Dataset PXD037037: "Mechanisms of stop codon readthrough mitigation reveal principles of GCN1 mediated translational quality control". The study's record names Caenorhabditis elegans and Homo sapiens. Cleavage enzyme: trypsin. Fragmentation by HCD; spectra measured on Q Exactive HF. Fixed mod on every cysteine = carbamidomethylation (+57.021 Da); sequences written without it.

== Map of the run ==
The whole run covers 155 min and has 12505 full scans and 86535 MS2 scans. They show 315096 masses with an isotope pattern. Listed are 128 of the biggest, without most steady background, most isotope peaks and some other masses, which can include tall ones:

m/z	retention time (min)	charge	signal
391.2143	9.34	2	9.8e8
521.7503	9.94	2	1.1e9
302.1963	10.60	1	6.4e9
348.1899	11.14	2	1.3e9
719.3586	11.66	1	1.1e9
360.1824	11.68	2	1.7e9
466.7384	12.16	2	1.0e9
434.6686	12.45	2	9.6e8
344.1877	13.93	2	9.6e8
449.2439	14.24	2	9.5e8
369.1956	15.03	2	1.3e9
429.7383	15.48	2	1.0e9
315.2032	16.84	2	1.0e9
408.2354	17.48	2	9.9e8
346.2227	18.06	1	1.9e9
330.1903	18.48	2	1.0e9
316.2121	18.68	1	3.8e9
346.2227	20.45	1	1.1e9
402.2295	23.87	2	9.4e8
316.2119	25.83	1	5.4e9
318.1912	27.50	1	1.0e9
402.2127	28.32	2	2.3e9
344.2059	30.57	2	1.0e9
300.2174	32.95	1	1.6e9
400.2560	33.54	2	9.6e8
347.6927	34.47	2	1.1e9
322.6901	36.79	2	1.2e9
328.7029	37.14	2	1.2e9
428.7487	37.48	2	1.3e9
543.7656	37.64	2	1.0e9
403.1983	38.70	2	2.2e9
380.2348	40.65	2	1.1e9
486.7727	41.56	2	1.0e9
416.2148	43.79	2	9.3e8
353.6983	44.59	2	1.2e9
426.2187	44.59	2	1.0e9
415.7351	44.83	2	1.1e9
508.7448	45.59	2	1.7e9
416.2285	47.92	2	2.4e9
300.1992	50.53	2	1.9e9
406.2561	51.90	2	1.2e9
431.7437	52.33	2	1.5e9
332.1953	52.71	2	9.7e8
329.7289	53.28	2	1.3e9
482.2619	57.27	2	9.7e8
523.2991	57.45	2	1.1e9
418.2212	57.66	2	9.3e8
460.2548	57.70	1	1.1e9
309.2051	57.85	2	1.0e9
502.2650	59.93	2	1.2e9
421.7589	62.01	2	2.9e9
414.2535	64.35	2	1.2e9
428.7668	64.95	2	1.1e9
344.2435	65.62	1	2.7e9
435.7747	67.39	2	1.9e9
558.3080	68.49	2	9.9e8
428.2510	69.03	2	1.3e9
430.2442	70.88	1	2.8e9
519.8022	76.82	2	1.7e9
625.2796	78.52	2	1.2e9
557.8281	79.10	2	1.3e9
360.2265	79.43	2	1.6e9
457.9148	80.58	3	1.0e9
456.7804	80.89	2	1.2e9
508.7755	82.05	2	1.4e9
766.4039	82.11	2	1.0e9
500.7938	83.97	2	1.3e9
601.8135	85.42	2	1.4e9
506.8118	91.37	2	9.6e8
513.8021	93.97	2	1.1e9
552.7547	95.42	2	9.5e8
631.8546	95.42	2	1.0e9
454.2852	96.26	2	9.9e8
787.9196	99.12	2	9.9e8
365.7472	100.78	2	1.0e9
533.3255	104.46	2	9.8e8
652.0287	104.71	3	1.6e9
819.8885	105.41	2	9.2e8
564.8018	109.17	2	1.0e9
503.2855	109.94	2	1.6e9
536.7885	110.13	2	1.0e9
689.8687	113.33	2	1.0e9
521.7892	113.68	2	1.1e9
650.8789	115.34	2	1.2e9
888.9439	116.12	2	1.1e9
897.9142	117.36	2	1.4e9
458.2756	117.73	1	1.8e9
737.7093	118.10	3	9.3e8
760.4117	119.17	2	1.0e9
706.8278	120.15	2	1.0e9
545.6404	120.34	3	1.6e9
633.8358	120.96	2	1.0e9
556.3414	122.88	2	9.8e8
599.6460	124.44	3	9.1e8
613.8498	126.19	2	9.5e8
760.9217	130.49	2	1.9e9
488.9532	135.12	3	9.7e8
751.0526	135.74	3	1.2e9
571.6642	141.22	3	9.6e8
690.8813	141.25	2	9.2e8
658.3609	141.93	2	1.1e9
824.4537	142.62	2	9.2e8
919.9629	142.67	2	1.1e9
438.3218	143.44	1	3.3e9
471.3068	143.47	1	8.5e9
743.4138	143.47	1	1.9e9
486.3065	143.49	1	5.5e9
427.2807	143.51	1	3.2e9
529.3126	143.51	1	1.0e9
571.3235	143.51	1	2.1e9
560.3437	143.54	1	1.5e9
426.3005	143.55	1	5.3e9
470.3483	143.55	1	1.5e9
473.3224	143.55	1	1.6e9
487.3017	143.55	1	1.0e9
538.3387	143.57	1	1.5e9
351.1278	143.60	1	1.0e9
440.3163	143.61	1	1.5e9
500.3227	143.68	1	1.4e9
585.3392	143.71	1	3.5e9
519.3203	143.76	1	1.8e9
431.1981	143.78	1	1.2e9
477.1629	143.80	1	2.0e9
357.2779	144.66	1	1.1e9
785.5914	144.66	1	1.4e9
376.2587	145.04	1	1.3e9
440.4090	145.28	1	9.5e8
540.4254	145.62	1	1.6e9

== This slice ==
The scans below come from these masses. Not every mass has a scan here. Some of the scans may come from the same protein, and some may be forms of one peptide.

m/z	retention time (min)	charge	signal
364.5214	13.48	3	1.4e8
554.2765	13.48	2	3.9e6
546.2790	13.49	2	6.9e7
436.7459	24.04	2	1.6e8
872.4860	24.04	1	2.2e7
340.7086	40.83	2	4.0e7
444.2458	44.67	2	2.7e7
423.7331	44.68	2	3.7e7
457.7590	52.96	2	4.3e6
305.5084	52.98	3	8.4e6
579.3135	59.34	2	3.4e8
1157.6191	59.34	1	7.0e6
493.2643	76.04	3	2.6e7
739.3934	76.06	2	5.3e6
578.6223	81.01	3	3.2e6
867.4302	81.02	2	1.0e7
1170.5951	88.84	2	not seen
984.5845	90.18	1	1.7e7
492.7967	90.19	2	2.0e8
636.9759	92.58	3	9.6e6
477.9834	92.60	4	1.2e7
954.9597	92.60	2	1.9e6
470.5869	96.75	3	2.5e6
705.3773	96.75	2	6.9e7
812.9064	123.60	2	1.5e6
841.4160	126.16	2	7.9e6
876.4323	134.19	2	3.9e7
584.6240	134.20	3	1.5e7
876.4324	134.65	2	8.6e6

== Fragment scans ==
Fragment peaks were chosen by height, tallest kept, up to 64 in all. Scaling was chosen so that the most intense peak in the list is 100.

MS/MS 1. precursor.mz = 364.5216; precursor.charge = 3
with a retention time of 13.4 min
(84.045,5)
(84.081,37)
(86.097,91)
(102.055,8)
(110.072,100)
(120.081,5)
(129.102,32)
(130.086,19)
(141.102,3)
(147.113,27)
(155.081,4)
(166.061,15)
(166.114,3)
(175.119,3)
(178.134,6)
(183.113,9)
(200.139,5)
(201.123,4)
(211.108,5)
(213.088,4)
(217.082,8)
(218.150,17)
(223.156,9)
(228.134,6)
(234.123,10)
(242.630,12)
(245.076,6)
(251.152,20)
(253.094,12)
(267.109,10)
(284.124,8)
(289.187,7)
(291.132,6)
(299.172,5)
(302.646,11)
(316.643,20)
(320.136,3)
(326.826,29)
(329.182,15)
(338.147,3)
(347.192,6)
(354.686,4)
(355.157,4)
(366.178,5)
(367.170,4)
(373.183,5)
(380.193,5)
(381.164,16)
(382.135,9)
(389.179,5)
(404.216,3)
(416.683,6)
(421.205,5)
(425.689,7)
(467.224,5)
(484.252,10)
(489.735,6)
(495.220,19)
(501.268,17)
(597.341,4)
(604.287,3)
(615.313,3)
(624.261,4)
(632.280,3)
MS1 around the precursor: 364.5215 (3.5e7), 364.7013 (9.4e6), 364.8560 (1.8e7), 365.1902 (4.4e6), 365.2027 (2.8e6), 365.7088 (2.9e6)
Interpreted peaks:
m/z 84.045: immonium E-H2O
m/z 84.081: immonium K-NH3
m/z 86.097: immonium L/I
m/z 102.055: immonium E
m/z 110.072: immonium H
m/z 129.102: y1-H2O
m/z 130.086: y1-NH3
m/z 147.113: y1
m/z 200.139: y2-H2O
m/z 201.123: y2-NH3
m/z 217.082: int(DE-CO)
m/z 218.150: y2
m/z 223.156: a2
m/z 242.630: y4++
m/z 245.076: int(DE)
m/z 251.152: b2
m/z 253.094: int(HD)
m/z 267.109: int(HE)
m/z 299.172: y5++
m/z 320.136: int(HEA-H2O)
m/z 326.826: y8+++
m/z 329.182: y3-H2O
m/z 338.147: int(HEA)
m/z 347.192: y3
m/z 354.686: y6-H2O++
m/z 366.178: b3
m/z 373.183: b6++
m/z 380.193: int(ELH)
m/z 382.135: int(HDE)
m/z 421.205: y7++
m/z 467.224: y4-NH3
m/z 484.252: y4
m/z 489.735: y8++
m/z 495.220: b4
m/z 597.341: y5
Suggested sequence: LHDELHEAK
Conf.: 0.99
Source protein: Paramyosin (unc-15, P10567)

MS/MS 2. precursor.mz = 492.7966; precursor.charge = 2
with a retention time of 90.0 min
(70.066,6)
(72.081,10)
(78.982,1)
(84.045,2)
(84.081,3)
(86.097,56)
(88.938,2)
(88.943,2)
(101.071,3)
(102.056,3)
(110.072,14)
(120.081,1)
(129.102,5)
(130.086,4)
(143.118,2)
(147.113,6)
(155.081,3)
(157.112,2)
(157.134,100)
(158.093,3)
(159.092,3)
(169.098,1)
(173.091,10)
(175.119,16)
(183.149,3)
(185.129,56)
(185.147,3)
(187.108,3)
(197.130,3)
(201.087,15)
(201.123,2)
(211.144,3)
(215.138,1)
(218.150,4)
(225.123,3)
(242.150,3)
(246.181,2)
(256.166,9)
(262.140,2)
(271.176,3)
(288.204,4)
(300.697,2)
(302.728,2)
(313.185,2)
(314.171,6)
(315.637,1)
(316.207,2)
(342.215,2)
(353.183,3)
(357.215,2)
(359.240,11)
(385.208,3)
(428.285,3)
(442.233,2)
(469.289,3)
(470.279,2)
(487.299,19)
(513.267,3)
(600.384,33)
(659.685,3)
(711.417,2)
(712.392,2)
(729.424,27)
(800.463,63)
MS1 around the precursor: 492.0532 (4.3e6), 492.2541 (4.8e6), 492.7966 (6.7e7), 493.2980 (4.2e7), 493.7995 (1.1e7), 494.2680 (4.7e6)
Interpreted peaks:
m/z 84.045: immonium E-H2O
m/z 86.097: immonium L/I
m/z 101.071: immonium Q
m/z 102.056: immonium E
m/z 157.134: a2
m/z 158.093: y1-NH3
m/z 173.091: int(AE-CO)
m/z 175.119: y1
m/z 185.129: b2
m/z 201.087: int(AE)
m/z 242.150: int(LQ)
m/z 256.166: b3
m/z 271.176: y2-NH3
m/z 288.204: y2
m/z 300.697: y5++
m/z 313.185: int(LQA)
m/z 314.171: int(LAE)
m/z 342.215: y3-NH3
m/z 357.215: a4
m/z 359.240: y3
m/z 385.208: b4
m/z 442.233: int(AELQ)
m/z 469.289: y4-H2O
m/z 487.299: y4
m/z 600.384: y5
m/z 711.417: y6-H2O
m/z 712.392: y6-NH3
m/z 729.424: y6
m/z 800.463: y7
Suggested sequence: ALAELQALR
Conf.: 0.99
Source protein: Paramyosin (unc-15, P10567)

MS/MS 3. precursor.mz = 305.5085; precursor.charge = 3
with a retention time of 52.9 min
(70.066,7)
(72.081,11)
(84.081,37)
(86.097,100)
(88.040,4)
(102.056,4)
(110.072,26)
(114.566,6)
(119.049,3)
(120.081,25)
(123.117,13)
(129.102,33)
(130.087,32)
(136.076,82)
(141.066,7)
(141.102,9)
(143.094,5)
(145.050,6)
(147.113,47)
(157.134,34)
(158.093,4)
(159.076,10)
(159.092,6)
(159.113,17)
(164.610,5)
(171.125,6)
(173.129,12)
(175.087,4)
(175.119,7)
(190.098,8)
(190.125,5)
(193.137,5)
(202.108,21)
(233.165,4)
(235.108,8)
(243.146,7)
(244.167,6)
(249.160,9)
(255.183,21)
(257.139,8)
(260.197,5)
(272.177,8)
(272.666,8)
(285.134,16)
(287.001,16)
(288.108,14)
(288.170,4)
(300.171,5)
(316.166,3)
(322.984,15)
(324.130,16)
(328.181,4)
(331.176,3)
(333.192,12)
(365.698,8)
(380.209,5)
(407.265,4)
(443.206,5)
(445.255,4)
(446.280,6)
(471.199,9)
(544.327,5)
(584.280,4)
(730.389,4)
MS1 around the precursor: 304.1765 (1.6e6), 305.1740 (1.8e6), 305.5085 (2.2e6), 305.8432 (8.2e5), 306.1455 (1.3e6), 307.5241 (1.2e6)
Interpreted peaks:
m/z 84.081: immonium K-NH3
m/z 86.097: immonium L/I
m/z 102.056: immonium E
m/z 110.072: immonium H
m/z 120.081: immonium F
m/z 129.102: y1-H2O
m/z 130.087: y1-NH3
m/z 147.113: y1
m/z 157.134: a2
m/z 260.197: y2
m/z 272.666: y4++
m/z 324.130: int(GEH)
m/z 328.181: y5-H2O++
m/z 365.698: y6++
m/z 407.265: y3
m/z 471.199: int(GEHF)
m/z 544.327: y4
m/z 730.389: y6
Suggested sequence: ALGEHFLK
Conf.: 0.99
Source protein: KRR1 small subunit processome component (krr-1, O16311)

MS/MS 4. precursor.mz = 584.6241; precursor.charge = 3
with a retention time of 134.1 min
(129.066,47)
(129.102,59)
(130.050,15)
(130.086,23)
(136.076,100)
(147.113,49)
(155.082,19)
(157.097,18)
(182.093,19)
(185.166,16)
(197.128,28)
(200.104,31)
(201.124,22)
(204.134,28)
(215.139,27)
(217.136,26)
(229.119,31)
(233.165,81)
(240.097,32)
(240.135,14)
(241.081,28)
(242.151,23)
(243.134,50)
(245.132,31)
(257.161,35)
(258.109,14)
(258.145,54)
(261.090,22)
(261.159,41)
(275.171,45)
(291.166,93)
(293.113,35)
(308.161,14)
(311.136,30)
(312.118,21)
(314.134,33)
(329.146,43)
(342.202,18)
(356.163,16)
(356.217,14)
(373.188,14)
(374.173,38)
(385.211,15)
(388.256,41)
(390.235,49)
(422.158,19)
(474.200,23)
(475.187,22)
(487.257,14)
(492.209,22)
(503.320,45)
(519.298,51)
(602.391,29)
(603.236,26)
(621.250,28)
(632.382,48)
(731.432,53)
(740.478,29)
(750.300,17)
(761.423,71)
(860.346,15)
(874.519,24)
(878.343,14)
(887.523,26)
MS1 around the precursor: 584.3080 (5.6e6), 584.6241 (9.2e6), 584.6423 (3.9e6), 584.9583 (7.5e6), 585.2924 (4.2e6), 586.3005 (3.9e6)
Interpreted peaks:
m/z 129.102: y1-H2O
m/z 130.086: y1-NH3
m/z 136.076: immonium Y
m/z 147.113: y1
m/z 182.093: b2-H2O
m/z 200.104: b2
m/z 257.161: y2-H2O
m/z 258.145: y2-NH3
m/z 275.171: y2
m/z 311.136: b3-H2O
m/z 312.118: b3-NH3
m/z 329.146: b3
m/z 356.163: int(EIM-H2O)
m/z 356.217: int(IEI)
m/z 373.188: int(MLQ)
m/z 374.173: int(EIM)
m/z 388.256: y3
m/z 422.158: int(EYE)
m/z 474.200: b4-H2O
m/z 475.187: b4-NH3
m/z 487.257: int(IEIM)
m/z 492.209: b4
m/z 519.298: y4
m/z 603.236: b5-H2O
m/z 621.250: b5
m/z 632.382: y5
m/z 750.300: b6
m/z 761.423: y6
m/z 860.346: b7-H2O
m/z 874.519: y7
m/z 878.343: b7
Suggested sequence: QAEYEEQIEIMLQK
Conf.: 0.99
Source protein: Paramyosin (unc-15, P10567)
Looks chimeric with: FIMESGAQGVEVIVSGK, 3+, precursor 584.31. Ions: y2 204.134, b2 261.159, y3 291.166, y4 390.235, y5 503.320, y6 602.391, y7 731.432, y9 887.523

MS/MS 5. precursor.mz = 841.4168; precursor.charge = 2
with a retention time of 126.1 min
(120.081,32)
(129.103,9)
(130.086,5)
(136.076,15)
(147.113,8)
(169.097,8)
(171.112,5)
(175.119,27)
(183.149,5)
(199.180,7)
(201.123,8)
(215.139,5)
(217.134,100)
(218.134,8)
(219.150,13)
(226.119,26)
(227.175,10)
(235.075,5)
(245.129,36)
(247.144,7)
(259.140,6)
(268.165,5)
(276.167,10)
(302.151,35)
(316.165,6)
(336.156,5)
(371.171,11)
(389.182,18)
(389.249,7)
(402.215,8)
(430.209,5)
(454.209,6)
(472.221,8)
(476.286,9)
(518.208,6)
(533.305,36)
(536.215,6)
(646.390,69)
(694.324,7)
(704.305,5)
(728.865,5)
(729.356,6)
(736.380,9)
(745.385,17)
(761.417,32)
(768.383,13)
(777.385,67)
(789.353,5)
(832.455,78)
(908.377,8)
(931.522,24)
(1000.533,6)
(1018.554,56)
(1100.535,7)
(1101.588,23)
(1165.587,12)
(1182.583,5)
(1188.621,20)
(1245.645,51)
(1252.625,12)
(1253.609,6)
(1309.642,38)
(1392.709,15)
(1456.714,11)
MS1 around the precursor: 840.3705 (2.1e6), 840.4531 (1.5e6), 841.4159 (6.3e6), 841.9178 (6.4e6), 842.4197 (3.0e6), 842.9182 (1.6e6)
Interpreted peaks:
m/z 120.081: immonium F
m/z 169.097: int(AP)
m/z 171.112: int(VA)
m/z 175.119: y1
m/z 201.123: int(SL)
m/z 215.139: int(LT)
m/z 217.134: int(PF-CO)
m/z 226.119: b3
m/z 235.075: int(SM[Oxidation])
m/z 245.129: int(PF)
m/z 259.140: y2-NH3
m/z 276.167: y2
m/z 302.151: int(PFG)
m/z 316.165: int(APF)
m/z 389.182: int(PFGS)
m/z 389.249: y3
m/z 402.215: a5
m/z 430.209: b5
m/z 476.286: y4
m/z 533.305: y5
m/z 536.215: int(PFGSM[Oxidation])
m/z 646.390: y6
m/z 728.865: y14++
m/z 745.385: y15-CH4SO++
m/z 761.417: y7
m/z 768.383: y15-H2O++
m/z 777.385: y15++
m/z 832.455: y8
m/z 931.522: y9
m/z 1018.554: y10
m/z 1101.588: y11-CH4SO
m/z 1165.587: y11
m/z 1188.621: y12-CH4SO
m/z 1245.645: y13-CH4SO
m/z 1252.625: y12
m/z 1309.642: y13
m/z 1392.709: y14-CH4SO
m/z 1456.714: y14
Suggested sequence: GAPFGSM[Oxidation]SVADLGSLTR
Conf.: 0.99
Source protein: Paramyosin (unc-15, P10567)

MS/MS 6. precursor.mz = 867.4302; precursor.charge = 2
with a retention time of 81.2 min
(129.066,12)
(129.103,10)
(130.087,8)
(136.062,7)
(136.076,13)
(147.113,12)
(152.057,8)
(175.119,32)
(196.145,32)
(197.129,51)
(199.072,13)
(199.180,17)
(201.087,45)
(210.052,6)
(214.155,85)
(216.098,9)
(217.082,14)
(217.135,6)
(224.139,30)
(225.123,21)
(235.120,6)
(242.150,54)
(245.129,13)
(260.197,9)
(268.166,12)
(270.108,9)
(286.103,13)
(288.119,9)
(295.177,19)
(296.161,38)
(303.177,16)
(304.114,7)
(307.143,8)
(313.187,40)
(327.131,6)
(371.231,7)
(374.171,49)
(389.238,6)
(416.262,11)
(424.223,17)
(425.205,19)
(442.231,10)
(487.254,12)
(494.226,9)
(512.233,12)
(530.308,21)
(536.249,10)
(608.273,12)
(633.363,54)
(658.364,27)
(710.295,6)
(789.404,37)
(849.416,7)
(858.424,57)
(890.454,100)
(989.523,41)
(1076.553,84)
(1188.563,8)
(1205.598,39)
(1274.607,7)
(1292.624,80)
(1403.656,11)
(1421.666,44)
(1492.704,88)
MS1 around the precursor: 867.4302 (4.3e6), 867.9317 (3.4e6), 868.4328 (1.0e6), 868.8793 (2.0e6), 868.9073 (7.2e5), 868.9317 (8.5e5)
Interpreted peaks:
m/z 175.119: y1
m/z 199.072: int(ES-H2O)
m/z 201.087: int(AE)
m/z 214.155: a2
m/z 217.082: int(ES)
m/z 224.139: b2-H2O
m/z 225.123: b2-NH3
m/z 242.150: b2
m/z 270.108: int(AES-H2O)
m/z 286.103: int(SES-H2O)
m/z 288.119: int(AES)
m/z 295.177: b3-H2O
m/z 296.161: b3-NH3
m/z 303.177: y2
m/z 304.114: int(SES)
m/z 313.187: b3
m/z 416.262: y3
m/z 424.223: b4-H2O
m/z 425.205: b4-NH3
m/z 442.231: b4
m/z 512.233: b5-NH3
m/z 530.308: y4
m/z 658.364: y5
m/z 789.404: y6
m/z 858.424: precursor-H2O++
m/z 890.454: y7
m/z 989.523: y8
m/z 1076.553: y9
m/z 1188.563: y10-NH3
m/z 1205.598: y10
m/z 1274.607: y11-H2O
m/z 1292.624: y11
m/z 1403.656: y12-H2O
m/z 1421.666: y12
m/z 1492.704: y13
Suggested sequence: QLAESESVTMQNLQR
Conf.: 0.99
Source protein: Paramyosin (unc-15, P10567)

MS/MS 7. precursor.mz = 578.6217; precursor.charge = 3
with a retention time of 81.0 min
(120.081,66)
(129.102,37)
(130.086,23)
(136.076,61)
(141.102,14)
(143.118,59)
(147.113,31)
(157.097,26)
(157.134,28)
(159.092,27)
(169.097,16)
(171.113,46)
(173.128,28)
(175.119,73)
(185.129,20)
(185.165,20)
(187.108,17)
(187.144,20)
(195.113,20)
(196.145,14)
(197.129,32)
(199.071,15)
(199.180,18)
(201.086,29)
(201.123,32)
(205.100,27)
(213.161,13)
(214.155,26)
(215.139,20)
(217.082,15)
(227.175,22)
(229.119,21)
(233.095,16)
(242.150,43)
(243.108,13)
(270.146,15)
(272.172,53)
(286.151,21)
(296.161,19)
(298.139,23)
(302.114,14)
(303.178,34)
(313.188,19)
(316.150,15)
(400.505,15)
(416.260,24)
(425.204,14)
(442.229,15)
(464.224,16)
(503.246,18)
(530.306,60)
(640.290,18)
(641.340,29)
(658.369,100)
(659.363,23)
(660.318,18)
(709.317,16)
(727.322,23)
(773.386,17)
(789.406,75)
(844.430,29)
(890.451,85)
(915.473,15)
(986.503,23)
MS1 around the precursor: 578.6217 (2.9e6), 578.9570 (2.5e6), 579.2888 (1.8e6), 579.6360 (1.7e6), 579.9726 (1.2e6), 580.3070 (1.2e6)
Same neutral mass as scan 6, at another charge and at about the same time. Recurring here: scan 6's b4, y1, y2, y3, y4, y5, y6 and y7.
Interpreted peaks:
m/z 175.119: y1
m/z 214.155: a2
m/z 242.150: b2
m/z 286.151: y2-NH3
m/z 296.161: b3-NH3
m/z 298.139: int(ESV-H2O)
m/z 303.178: y2
m/z 313.188: b3
m/z 316.150: int(ESV)
m/z 416.260: y3
m/z 425.204: b4-NH3
m/z 442.229: b4
m/z 530.306: y4
m/z 640.290: b6-H2O
m/z 641.340: y5-NH3
m/z 658.369: y5
m/z 727.322: b7-H2O
m/z 789.406: y6
m/z 890.451: y7
Suggested sequence: QLAESESVTMQNLQR
Conf.: 0.99
Source protein: Paramyosin (unc-15, P10567)

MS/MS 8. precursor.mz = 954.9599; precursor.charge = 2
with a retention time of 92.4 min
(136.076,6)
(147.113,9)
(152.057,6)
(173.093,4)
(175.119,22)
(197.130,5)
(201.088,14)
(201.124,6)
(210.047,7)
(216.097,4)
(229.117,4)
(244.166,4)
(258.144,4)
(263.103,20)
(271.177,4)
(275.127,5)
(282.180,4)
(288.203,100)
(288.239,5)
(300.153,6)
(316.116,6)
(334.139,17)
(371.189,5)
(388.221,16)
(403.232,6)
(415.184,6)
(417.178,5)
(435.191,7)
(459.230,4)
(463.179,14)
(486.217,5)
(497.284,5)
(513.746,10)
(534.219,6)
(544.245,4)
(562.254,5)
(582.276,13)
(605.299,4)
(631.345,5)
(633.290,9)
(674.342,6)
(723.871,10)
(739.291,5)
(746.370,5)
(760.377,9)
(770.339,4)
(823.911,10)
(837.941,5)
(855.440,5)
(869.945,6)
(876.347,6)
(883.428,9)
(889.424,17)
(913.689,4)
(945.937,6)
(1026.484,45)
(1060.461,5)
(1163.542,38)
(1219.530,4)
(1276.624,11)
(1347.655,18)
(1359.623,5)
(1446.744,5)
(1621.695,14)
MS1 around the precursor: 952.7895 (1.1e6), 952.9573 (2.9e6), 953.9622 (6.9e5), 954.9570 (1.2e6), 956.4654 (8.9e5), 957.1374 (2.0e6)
Interpreted peaks:
m/z 173.093: int(AE-CO)
m/z 175.119: y1
m/z 201.088: int(AE)
m/z 201.124: int(EV-CO)
m/z 229.117: int(EV)
m/z 263.103: b2
m/z 271.177: y2-NH3
m/z 275.127: int(HH)
m/z 288.203: y2
m/z 300.153: int(AEV)
m/z 316.116: int(DAE)
m/z 334.139: b3
m/z 371.189: int(AEVA)
m/z 403.232: y3
m/z 415.184: int(DAEV)
m/z 463.179: b4
m/z 513.746: y8++
m/z 544.245: b5-H2O
m/z 562.254: b5
m/z 582.276: y9++
m/z 631.345: y5
m/z 633.290: b6
m/z 674.342: y11++
m/z 723.871: y12++
m/z 746.370: b7
m/z 760.377: y6
m/z 823.911: y14++
m/z 855.440: a8
m/z 883.428: b8
m/z 889.424: y7
m/z 945.937: precursor-H2O++
m/z 1026.484: y8
m/z 1163.542: y9
m/z 1276.624: y10
m/z 1347.655: y11
m/z 1359.623: b12-H2O
m/z 1446.744: y12
m/z 1621.695: b14
Suggested sequence: FDAEVALHHEEVEDLR
Conf.: 0.99
Source protein: Paramyosin (unc-15, P10567)

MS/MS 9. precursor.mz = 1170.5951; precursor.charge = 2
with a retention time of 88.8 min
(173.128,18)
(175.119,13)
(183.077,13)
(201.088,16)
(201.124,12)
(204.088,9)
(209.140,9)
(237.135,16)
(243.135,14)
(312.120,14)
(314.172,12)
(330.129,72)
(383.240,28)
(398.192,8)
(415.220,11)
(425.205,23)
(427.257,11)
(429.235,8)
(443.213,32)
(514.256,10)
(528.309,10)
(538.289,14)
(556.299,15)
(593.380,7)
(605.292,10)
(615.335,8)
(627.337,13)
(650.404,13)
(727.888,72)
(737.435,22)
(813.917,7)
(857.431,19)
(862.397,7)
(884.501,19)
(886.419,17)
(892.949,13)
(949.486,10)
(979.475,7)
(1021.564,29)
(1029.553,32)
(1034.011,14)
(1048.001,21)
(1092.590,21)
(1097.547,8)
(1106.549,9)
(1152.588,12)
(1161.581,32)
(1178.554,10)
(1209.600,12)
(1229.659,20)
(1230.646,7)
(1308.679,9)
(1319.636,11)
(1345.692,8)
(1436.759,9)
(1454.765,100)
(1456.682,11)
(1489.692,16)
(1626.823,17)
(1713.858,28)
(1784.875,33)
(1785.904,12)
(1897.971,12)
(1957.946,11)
Interpreted peaks:
m/z 183.077: b2-H2O
m/z 201.088: b2
m/z 209.140: int(HV-CO)
m/z 237.135: int(HV)
m/z 243.135: int(EL)
m/z 312.120: b3-H2O
m/z 314.172: int(AEL)
m/z 330.129: b3
m/z 383.240: y3
m/z 415.220: a4
m/z 425.205: b4-H2O
m/z 427.257: int(AELL)
m/z 443.213: b4
m/z 528.309: a5
m/z 538.289: b5-H2O
m/z 556.299: b5
m/z 593.380: y5
m/z 615.335: y11++
m/z 627.337: b6
m/z 650.404: y6
m/z 727.888: y13++
m/z 737.435: y7
m/z 813.917: y15++
m/z 857.431: y16++
m/z 884.501: y8
m/z 886.419: b9
m/z 892.949: y17++
m/z 949.486: y18++
m/z 979.475: b19++
m/z 1021.564: y9
m/z 1048.001: b20++
m/z 1092.590: y10
m/z 1097.547: b21++
m/z 1161.581: precursor-H2O++
m/z 1229.659: y11
m/z 1319.636: b13
m/z 1436.759: y13-H2O
m/z 1454.765: y13
m/z 1456.682: b14
m/z 1626.823: y15
m/z 1713.858: y16
m/z 1784.875: y17
m/z 1897.971: y18
m/z 1957.946: b19
Suggested sequence: EAELLASGDPQHAHFSGPLHVK
Conf.: 0.99
Source protein: K Homology domain-containing protein (CELE_E02D9.1, Q8MXD9)

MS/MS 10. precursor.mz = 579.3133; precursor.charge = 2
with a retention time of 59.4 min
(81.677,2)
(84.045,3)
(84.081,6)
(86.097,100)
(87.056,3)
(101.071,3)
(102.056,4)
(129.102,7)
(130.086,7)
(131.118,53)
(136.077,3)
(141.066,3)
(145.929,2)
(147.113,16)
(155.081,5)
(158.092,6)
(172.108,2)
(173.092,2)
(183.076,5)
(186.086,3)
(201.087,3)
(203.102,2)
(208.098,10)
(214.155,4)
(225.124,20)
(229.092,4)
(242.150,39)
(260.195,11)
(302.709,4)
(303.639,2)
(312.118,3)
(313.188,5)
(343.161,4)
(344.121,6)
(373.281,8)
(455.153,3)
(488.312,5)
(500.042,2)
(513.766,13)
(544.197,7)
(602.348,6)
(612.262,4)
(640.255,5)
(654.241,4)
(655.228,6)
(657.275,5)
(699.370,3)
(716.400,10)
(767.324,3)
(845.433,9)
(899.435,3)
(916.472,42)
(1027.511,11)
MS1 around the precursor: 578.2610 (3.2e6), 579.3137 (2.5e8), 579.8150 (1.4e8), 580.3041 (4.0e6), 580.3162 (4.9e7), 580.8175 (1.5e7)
Interpreted peaks:
m/z 84.045: immonium E-H2O
m/z 84.081: immonium K-NH3
m/z 86.097: immonium L/I
m/z 87.056: immonium N
m/z 101.071: immonium Q
m/z 102.056: immonium E
m/z 129.102: y1-H2O
m/z 130.086: y1-NH3
m/z 147.113: y1
m/z 173.092: int(AE-CO)
m/z 183.076: int(AE-H2O)
m/z 201.087: int(AE)
m/z 214.155: a2
m/z 225.124: b2-NH3
m/z 229.092: int(NN)
m/z 242.150: b2
m/z 260.195: y2
m/z 313.188: b3
m/z 343.161: int(NDL)
m/z 344.121: int(NND)
m/z 373.281: y3
m/z 488.312: y4
m/z 513.766: y9-H2O++
m/z 602.348: y5
m/z 699.370: y6-NH3
m/z 716.400: y6
m/z 767.324: b7-H2O
m/z 845.433: y7
m/z 899.435: y8-NH3
m/z 916.472: y8
m/z 1027.511: y9-NH3
Suggested sequence: LQAENNDLLK
Conf.: 0.99
Source protein: Paramyosin (unc-15, P10567)

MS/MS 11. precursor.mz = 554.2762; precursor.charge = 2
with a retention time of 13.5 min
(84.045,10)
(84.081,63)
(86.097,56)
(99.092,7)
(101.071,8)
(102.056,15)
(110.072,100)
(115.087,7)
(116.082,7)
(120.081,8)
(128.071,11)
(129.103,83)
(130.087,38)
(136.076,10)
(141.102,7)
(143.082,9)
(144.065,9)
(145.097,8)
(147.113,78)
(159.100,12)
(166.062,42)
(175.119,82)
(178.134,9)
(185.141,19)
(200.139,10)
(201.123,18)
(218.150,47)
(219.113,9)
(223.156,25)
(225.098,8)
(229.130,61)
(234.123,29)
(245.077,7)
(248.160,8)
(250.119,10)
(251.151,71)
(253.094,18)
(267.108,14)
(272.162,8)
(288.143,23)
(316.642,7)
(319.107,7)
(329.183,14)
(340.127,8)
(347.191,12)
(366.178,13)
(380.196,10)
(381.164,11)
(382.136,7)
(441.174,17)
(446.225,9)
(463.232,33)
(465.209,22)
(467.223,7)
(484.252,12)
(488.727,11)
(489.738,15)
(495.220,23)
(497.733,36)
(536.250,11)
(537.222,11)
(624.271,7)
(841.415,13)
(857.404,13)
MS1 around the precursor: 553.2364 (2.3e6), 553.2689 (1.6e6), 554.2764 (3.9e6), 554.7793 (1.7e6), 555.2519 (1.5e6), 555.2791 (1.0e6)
Interpreted peaks: none made
Suggested sequence: unidentified

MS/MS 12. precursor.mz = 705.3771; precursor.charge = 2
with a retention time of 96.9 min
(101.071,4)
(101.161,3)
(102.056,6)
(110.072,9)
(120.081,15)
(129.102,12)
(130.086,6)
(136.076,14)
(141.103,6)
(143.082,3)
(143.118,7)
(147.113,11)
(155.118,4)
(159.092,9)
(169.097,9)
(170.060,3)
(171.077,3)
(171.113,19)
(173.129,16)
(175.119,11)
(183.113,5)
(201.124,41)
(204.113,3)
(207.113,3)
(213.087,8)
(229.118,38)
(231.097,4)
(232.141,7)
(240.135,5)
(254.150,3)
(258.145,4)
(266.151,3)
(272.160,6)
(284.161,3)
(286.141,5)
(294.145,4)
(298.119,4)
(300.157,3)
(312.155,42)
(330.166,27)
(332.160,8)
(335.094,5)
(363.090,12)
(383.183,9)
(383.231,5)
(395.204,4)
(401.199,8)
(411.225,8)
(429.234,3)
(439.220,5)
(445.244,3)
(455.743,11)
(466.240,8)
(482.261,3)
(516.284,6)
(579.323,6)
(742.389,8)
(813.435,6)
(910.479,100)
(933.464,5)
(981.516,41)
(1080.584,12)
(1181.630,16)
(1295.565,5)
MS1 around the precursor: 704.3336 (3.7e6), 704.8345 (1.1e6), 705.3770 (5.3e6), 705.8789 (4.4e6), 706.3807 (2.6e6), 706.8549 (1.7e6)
Interpreted peaks:
m/z 102.056: immonium E
m/z 136.076: immonium Y
m/z 141.103: int(AP-CO)
m/z 143.118: int(VA-CO)
m/z 169.097: int(AP)
m/z 171.113: int(VA)
m/z 175.119: y1
m/z 201.124: a2
m/z 213.087: int(ET-H2O)
m/z 229.118: b2
m/z 231.097: int(ET)
m/z 232.141: y2
m/z 240.135: int(APA)
m/z 254.150: int(TVA-H2O)
m/z 272.160: int(TVA)
m/z 312.155: b3-H2O
m/z 330.166: b3
m/z 332.160: int(PAY)
m/z 395.204: y3
m/z 411.225: b4-H2O
m/z 429.234: b4
m/z 445.244: int(PAYI)
m/z 455.743: y8++
m/z 466.240: y4
m/z 482.261: b5-H2O
m/z 516.284: int(PAYIA)
m/z 579.323: y5
m/z 742.389: y6
m/z 910.479: y8
m/z 981.516: y9
m/z 1080.584: y10
m/z 1181.630: y11
Suggested sequence: VETVAPAYIAYGR
Conf.: 0.99
Source protein: K Homology domain-containing protein (CELE_E02D9.1, Q8MXD9)

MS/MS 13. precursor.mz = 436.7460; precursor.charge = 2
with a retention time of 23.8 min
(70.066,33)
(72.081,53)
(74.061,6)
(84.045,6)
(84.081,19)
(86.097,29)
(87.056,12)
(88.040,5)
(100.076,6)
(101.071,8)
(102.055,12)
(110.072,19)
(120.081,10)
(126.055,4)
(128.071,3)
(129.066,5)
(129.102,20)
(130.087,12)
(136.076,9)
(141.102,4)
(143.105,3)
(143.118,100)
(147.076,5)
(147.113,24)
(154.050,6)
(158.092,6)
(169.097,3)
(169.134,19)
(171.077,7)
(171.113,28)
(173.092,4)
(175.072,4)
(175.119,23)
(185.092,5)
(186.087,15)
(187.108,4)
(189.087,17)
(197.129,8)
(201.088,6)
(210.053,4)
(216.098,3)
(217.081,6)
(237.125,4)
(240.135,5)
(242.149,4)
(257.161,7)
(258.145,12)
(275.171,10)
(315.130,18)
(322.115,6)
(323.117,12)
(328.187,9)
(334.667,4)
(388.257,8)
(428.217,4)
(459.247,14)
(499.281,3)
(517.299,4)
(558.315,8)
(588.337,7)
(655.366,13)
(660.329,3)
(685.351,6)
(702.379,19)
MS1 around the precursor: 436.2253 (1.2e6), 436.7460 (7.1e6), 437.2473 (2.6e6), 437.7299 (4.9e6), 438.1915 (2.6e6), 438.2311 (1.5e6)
Interpreted peaks:
m/z 72.081: immonium V
m/z 84.045: immonium E-H2O
m/z 84.081: immonium K-NH3
m/z 86.097: immonium L/I
m/z 87.056: immonium N
m/z 101.071: immonium Q
m/z 102.055: immonium E
m/z 129.102: y1-H2O
m/z 130.087: y1-NH3
m/z 143.118: a2
m/z 147.113: y1
m/z 158.092: int(NA-CO)
m/z 171.113: b2
m/z 173.092: int(AE-CO)
m/z 186.087: int(NA)
m/z 201.088: int(AE)
m/z 242.149: int(LQ)
m/z 257.161: a3
m/z 258.145: y2-NH3
m/z 275.171: y2
m/z 315.130: int(NAE)
m/z 388.257: y3
m/z 428.217: int(NAEL)
m/z 517.299: y4
m/z 588.337: y5
m/z 685.351: y6-NH3
m/z 702.379: y6
Suggested sequence: AVNAELQK
Conf.: 0.99
Source protein: Paramyosin (unc-15, P10567)

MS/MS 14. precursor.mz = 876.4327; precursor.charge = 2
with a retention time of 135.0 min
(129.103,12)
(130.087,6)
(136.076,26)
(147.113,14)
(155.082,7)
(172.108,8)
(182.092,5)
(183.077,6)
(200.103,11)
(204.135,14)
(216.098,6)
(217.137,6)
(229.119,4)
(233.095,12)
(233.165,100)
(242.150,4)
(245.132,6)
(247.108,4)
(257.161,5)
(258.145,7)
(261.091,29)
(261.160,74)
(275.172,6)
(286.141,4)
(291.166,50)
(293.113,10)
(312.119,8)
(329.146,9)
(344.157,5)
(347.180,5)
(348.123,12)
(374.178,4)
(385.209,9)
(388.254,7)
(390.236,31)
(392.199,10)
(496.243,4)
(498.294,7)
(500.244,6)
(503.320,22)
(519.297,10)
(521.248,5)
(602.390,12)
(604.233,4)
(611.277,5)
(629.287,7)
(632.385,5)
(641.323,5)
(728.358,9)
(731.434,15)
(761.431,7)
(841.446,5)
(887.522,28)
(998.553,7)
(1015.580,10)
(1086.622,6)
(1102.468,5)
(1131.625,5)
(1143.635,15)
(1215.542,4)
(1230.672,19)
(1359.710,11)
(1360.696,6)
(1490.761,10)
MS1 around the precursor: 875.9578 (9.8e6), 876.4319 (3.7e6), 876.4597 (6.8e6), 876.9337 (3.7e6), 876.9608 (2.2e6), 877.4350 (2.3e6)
Same neutral mass as scan 4, at another charge. The peaks in common include that scan's b2, b3, y1, y2, y3, y4, y5 and y6.
Interpreted peaks:
m/z 129.103: y1-H2O
m/z 130.087: y1-NH3
m/z 136.076: immonium Y
m/z 147.113: y1
m/z 172.108: a2
m/z 182.092: b2-H2O
m/z 183.077: b2-NH3
m/z 200.103: b2
m/z 257.161: y2-H2O
m/z 258.145: y2-NH3
m/z 275.172: y2
m/z 312.119: b3-NH3
m/z 329.146: b3
m/z 388.254: y3
m/z 519.297: y4
m/z 632.385: y5
m/z 761.431: y6
m/z 1102.468: b9-H2O
m/z 1215.542: b10-H2O
Suggested sequence: QAEYEEQIEIMLQK
Conf.: 0.99
Source protein: Paramyosin (unc-15, P10567)
Looks chimeric with: FIMESGAQGVEVIVSGK, 2+, precursor 875.96. Ions: y2 204.135, b2 261.160, y3 291.166, y4 390.236, b3 392.199, y5 503.320, y6 602.390, y7 731.434, y9 887.522, y10 1015.580, y11 1086.622, y12 1143.635, y13 1230.672, y14 1359.710, y15 1490.761

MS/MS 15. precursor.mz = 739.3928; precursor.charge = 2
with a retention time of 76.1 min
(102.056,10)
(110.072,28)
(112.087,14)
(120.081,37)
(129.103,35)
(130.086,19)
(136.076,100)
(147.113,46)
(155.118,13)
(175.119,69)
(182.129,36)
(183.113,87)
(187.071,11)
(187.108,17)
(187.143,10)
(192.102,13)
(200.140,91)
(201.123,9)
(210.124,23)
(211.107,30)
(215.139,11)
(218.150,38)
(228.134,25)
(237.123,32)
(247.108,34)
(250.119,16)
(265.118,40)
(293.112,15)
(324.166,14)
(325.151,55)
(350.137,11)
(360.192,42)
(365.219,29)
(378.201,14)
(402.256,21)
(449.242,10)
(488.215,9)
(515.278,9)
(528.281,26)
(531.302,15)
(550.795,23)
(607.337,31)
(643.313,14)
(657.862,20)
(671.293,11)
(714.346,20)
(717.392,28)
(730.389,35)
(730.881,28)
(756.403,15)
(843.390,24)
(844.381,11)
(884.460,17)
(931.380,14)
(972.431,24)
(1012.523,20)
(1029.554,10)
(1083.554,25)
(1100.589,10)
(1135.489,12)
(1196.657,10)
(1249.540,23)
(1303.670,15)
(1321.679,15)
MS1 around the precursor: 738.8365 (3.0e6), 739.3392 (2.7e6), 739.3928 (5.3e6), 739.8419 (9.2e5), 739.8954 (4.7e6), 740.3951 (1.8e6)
Interpreted peaks:
m/z 102.056: immonium E
m/z 112.087: immonium R-NH3
m/z 136.076: immonium Y
m/z 175.119: y1
m/z 187.143: int(TL-CO)
m/z 215.139: int(TL)
m/z 237.123: a2
m/z 247.108: b2-H2O
m/z 265.118: b2
m/z 360.192: b3-H2O
m/z 378.201: b3
m/z 402.256: y3
m/z 449.242: b4
m/z 515.278: y8++
m/z 531.302: y4
m/z 550.795: y9++
m/z 607.337: y10++
m/z 643.313: y5-NH3
m/z 657.862: y11++
m/z 730.389: precursor-H2O++
m/z 730.881: precursor-NH3++
m/z 756.403: y6-NH3
m/z 884.460: y7-NH3
m/z 1012.523: y8-NH3
m/z 1029.554: y8
m/z 1083.554: y9-NH3
m/z 1100.589: y9
m/z 1196.657: y10-NH3
m/z 1303.670: b11
Suggested sequence: YTLAQQLEEARR
Conf.: 0.99
Source protein: Paramyosin (unc-15, P10567)

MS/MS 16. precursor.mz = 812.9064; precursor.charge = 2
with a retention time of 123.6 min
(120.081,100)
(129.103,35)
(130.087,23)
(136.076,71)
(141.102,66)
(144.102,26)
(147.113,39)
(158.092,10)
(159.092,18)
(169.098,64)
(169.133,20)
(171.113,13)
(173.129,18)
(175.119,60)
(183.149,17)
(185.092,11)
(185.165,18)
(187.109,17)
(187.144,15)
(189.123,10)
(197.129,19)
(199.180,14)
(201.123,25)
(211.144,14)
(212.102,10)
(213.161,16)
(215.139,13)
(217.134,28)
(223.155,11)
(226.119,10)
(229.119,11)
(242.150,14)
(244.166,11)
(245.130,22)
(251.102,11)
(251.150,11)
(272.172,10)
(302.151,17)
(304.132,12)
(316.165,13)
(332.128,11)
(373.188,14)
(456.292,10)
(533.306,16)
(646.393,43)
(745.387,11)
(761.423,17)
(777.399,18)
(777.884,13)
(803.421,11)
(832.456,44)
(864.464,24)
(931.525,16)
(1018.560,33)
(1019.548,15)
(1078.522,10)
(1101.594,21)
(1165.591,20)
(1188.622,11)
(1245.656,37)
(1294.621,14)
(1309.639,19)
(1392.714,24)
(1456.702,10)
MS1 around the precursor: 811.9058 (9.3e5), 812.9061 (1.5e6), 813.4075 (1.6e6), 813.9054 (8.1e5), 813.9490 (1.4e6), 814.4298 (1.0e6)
Against scan 5, the neutral mass is about 57.02 Da lighter. Shared peaks include that scan's y7, y8, y9, y10, y11, y13, y14 and y15++. Shifted by that mass: that scan's b3 to 169.098 (b2 here), b5 to 373.188 (b4 here).
Interpreted peaks:
m/z 120.081: immonium F
m/z 141.102: a2
m/z 158.092: y1-NH3
m/z 169.098: b2
m/z 175.119: y1
m/z 302.151: int(PFG)
m/z 316.165: b3
m/z 373.188: b4
m/z 533.306: y5
m/z 646.393: y6
m/z 745.387: y15-CH4SO++
m/z 761.423: y7
m/z 777.399: y15++
m/z 832.456: y8
m/z 931.525: y9
m/z 1018.560: y10
m/z 1101.594: y11-CH4SO
m/z 1165.591: y11
m/z 1188.622: y12-CH4SO
m/z 1245.656: y13-CH4SO
m/z 1309.639: y13
m/z 1392.714: y14-CH4SO
m/z 1456.702: y14
Suggested sequence: APFGSM[Oxidation]SVADLGSLTR
Conf.: 0.99
Source protein: Paramyosin (unc-15, P10567)

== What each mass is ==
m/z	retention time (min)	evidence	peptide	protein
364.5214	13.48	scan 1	LHDELHEAK	unc-15
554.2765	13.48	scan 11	not assigned	-
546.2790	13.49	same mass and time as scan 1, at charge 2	LHDELHEAK	unc-15
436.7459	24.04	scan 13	AVNAELQK	unc-15
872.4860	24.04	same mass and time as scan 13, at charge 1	AVNAELQK	unc-15
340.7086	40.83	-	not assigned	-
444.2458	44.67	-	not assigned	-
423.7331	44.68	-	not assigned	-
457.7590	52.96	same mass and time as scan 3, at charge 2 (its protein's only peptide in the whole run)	ALGEHFLK	krr-1 (rests on one peptide)
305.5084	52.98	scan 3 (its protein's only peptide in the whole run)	ALGEHFLK	krr-1 (rests on one peptide)
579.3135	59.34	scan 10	LQAENNDLLK	unc-15
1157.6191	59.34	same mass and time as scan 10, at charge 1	LQAENNDLLK	unc-15
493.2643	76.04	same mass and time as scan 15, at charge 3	YTLAQQLEEARR	unc-15
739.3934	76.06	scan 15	YTLAQQLEEARR	unc-15
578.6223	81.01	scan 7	QLAESESVTMQNLQR	unc-15
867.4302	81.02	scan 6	QLAESESVTMQNLQR	unc-15
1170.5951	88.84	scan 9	EAELLASGDPQHAHFSGPLHVK	K Homology domain-containing protein (Q8MXD9)
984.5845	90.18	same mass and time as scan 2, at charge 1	ALAELQALR	unc-15
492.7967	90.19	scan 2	ALAELQALR	unc-15
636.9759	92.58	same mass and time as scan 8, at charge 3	FDAEVALHHEEVEDLR	unc-15
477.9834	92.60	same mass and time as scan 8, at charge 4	FDAEVALHHEEVEDLR	unc-15
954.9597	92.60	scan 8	FDAEVALHHEEVEDLR	unc-15
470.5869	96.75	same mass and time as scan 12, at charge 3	VETVAPAYIAYGR	K Homology domain-containing protein (Q8MXD9)
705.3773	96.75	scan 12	VETVAPAYIAYGR	K Homology domain-containing protein (Q8MXD9)
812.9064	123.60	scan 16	APFGSM[Oxidation]SVADLGSLTR	unc-15
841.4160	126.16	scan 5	GAPFGSM[Oxidation]SVADLGSLTR	unc-15
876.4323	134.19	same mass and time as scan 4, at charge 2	QAEYEEQIEIMLQK	unc-15
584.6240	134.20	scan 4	QAEYEEQIEIMLQK	unc-15
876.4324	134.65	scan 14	QAEYEEQIEIMLQK	unc-15

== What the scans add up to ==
- Scans 1, 2, 4, 5, 6, 7, 8, 10, 13, 14, 15 and 16: 10 peptides of Paramyosin (unc-15, P10567). These scans cover residues 21-37, 207-216, 233-244, 302-317, 324-337, 403-410, 432-440, 488-496 and 809-823 of its 872 residues.
- Scans 9 and 12: 2 peptides of K Homology domain-containing protein (CELE_E02D9.1, Q8MXD9). These scans cover residues 182-216 of its 315 residues.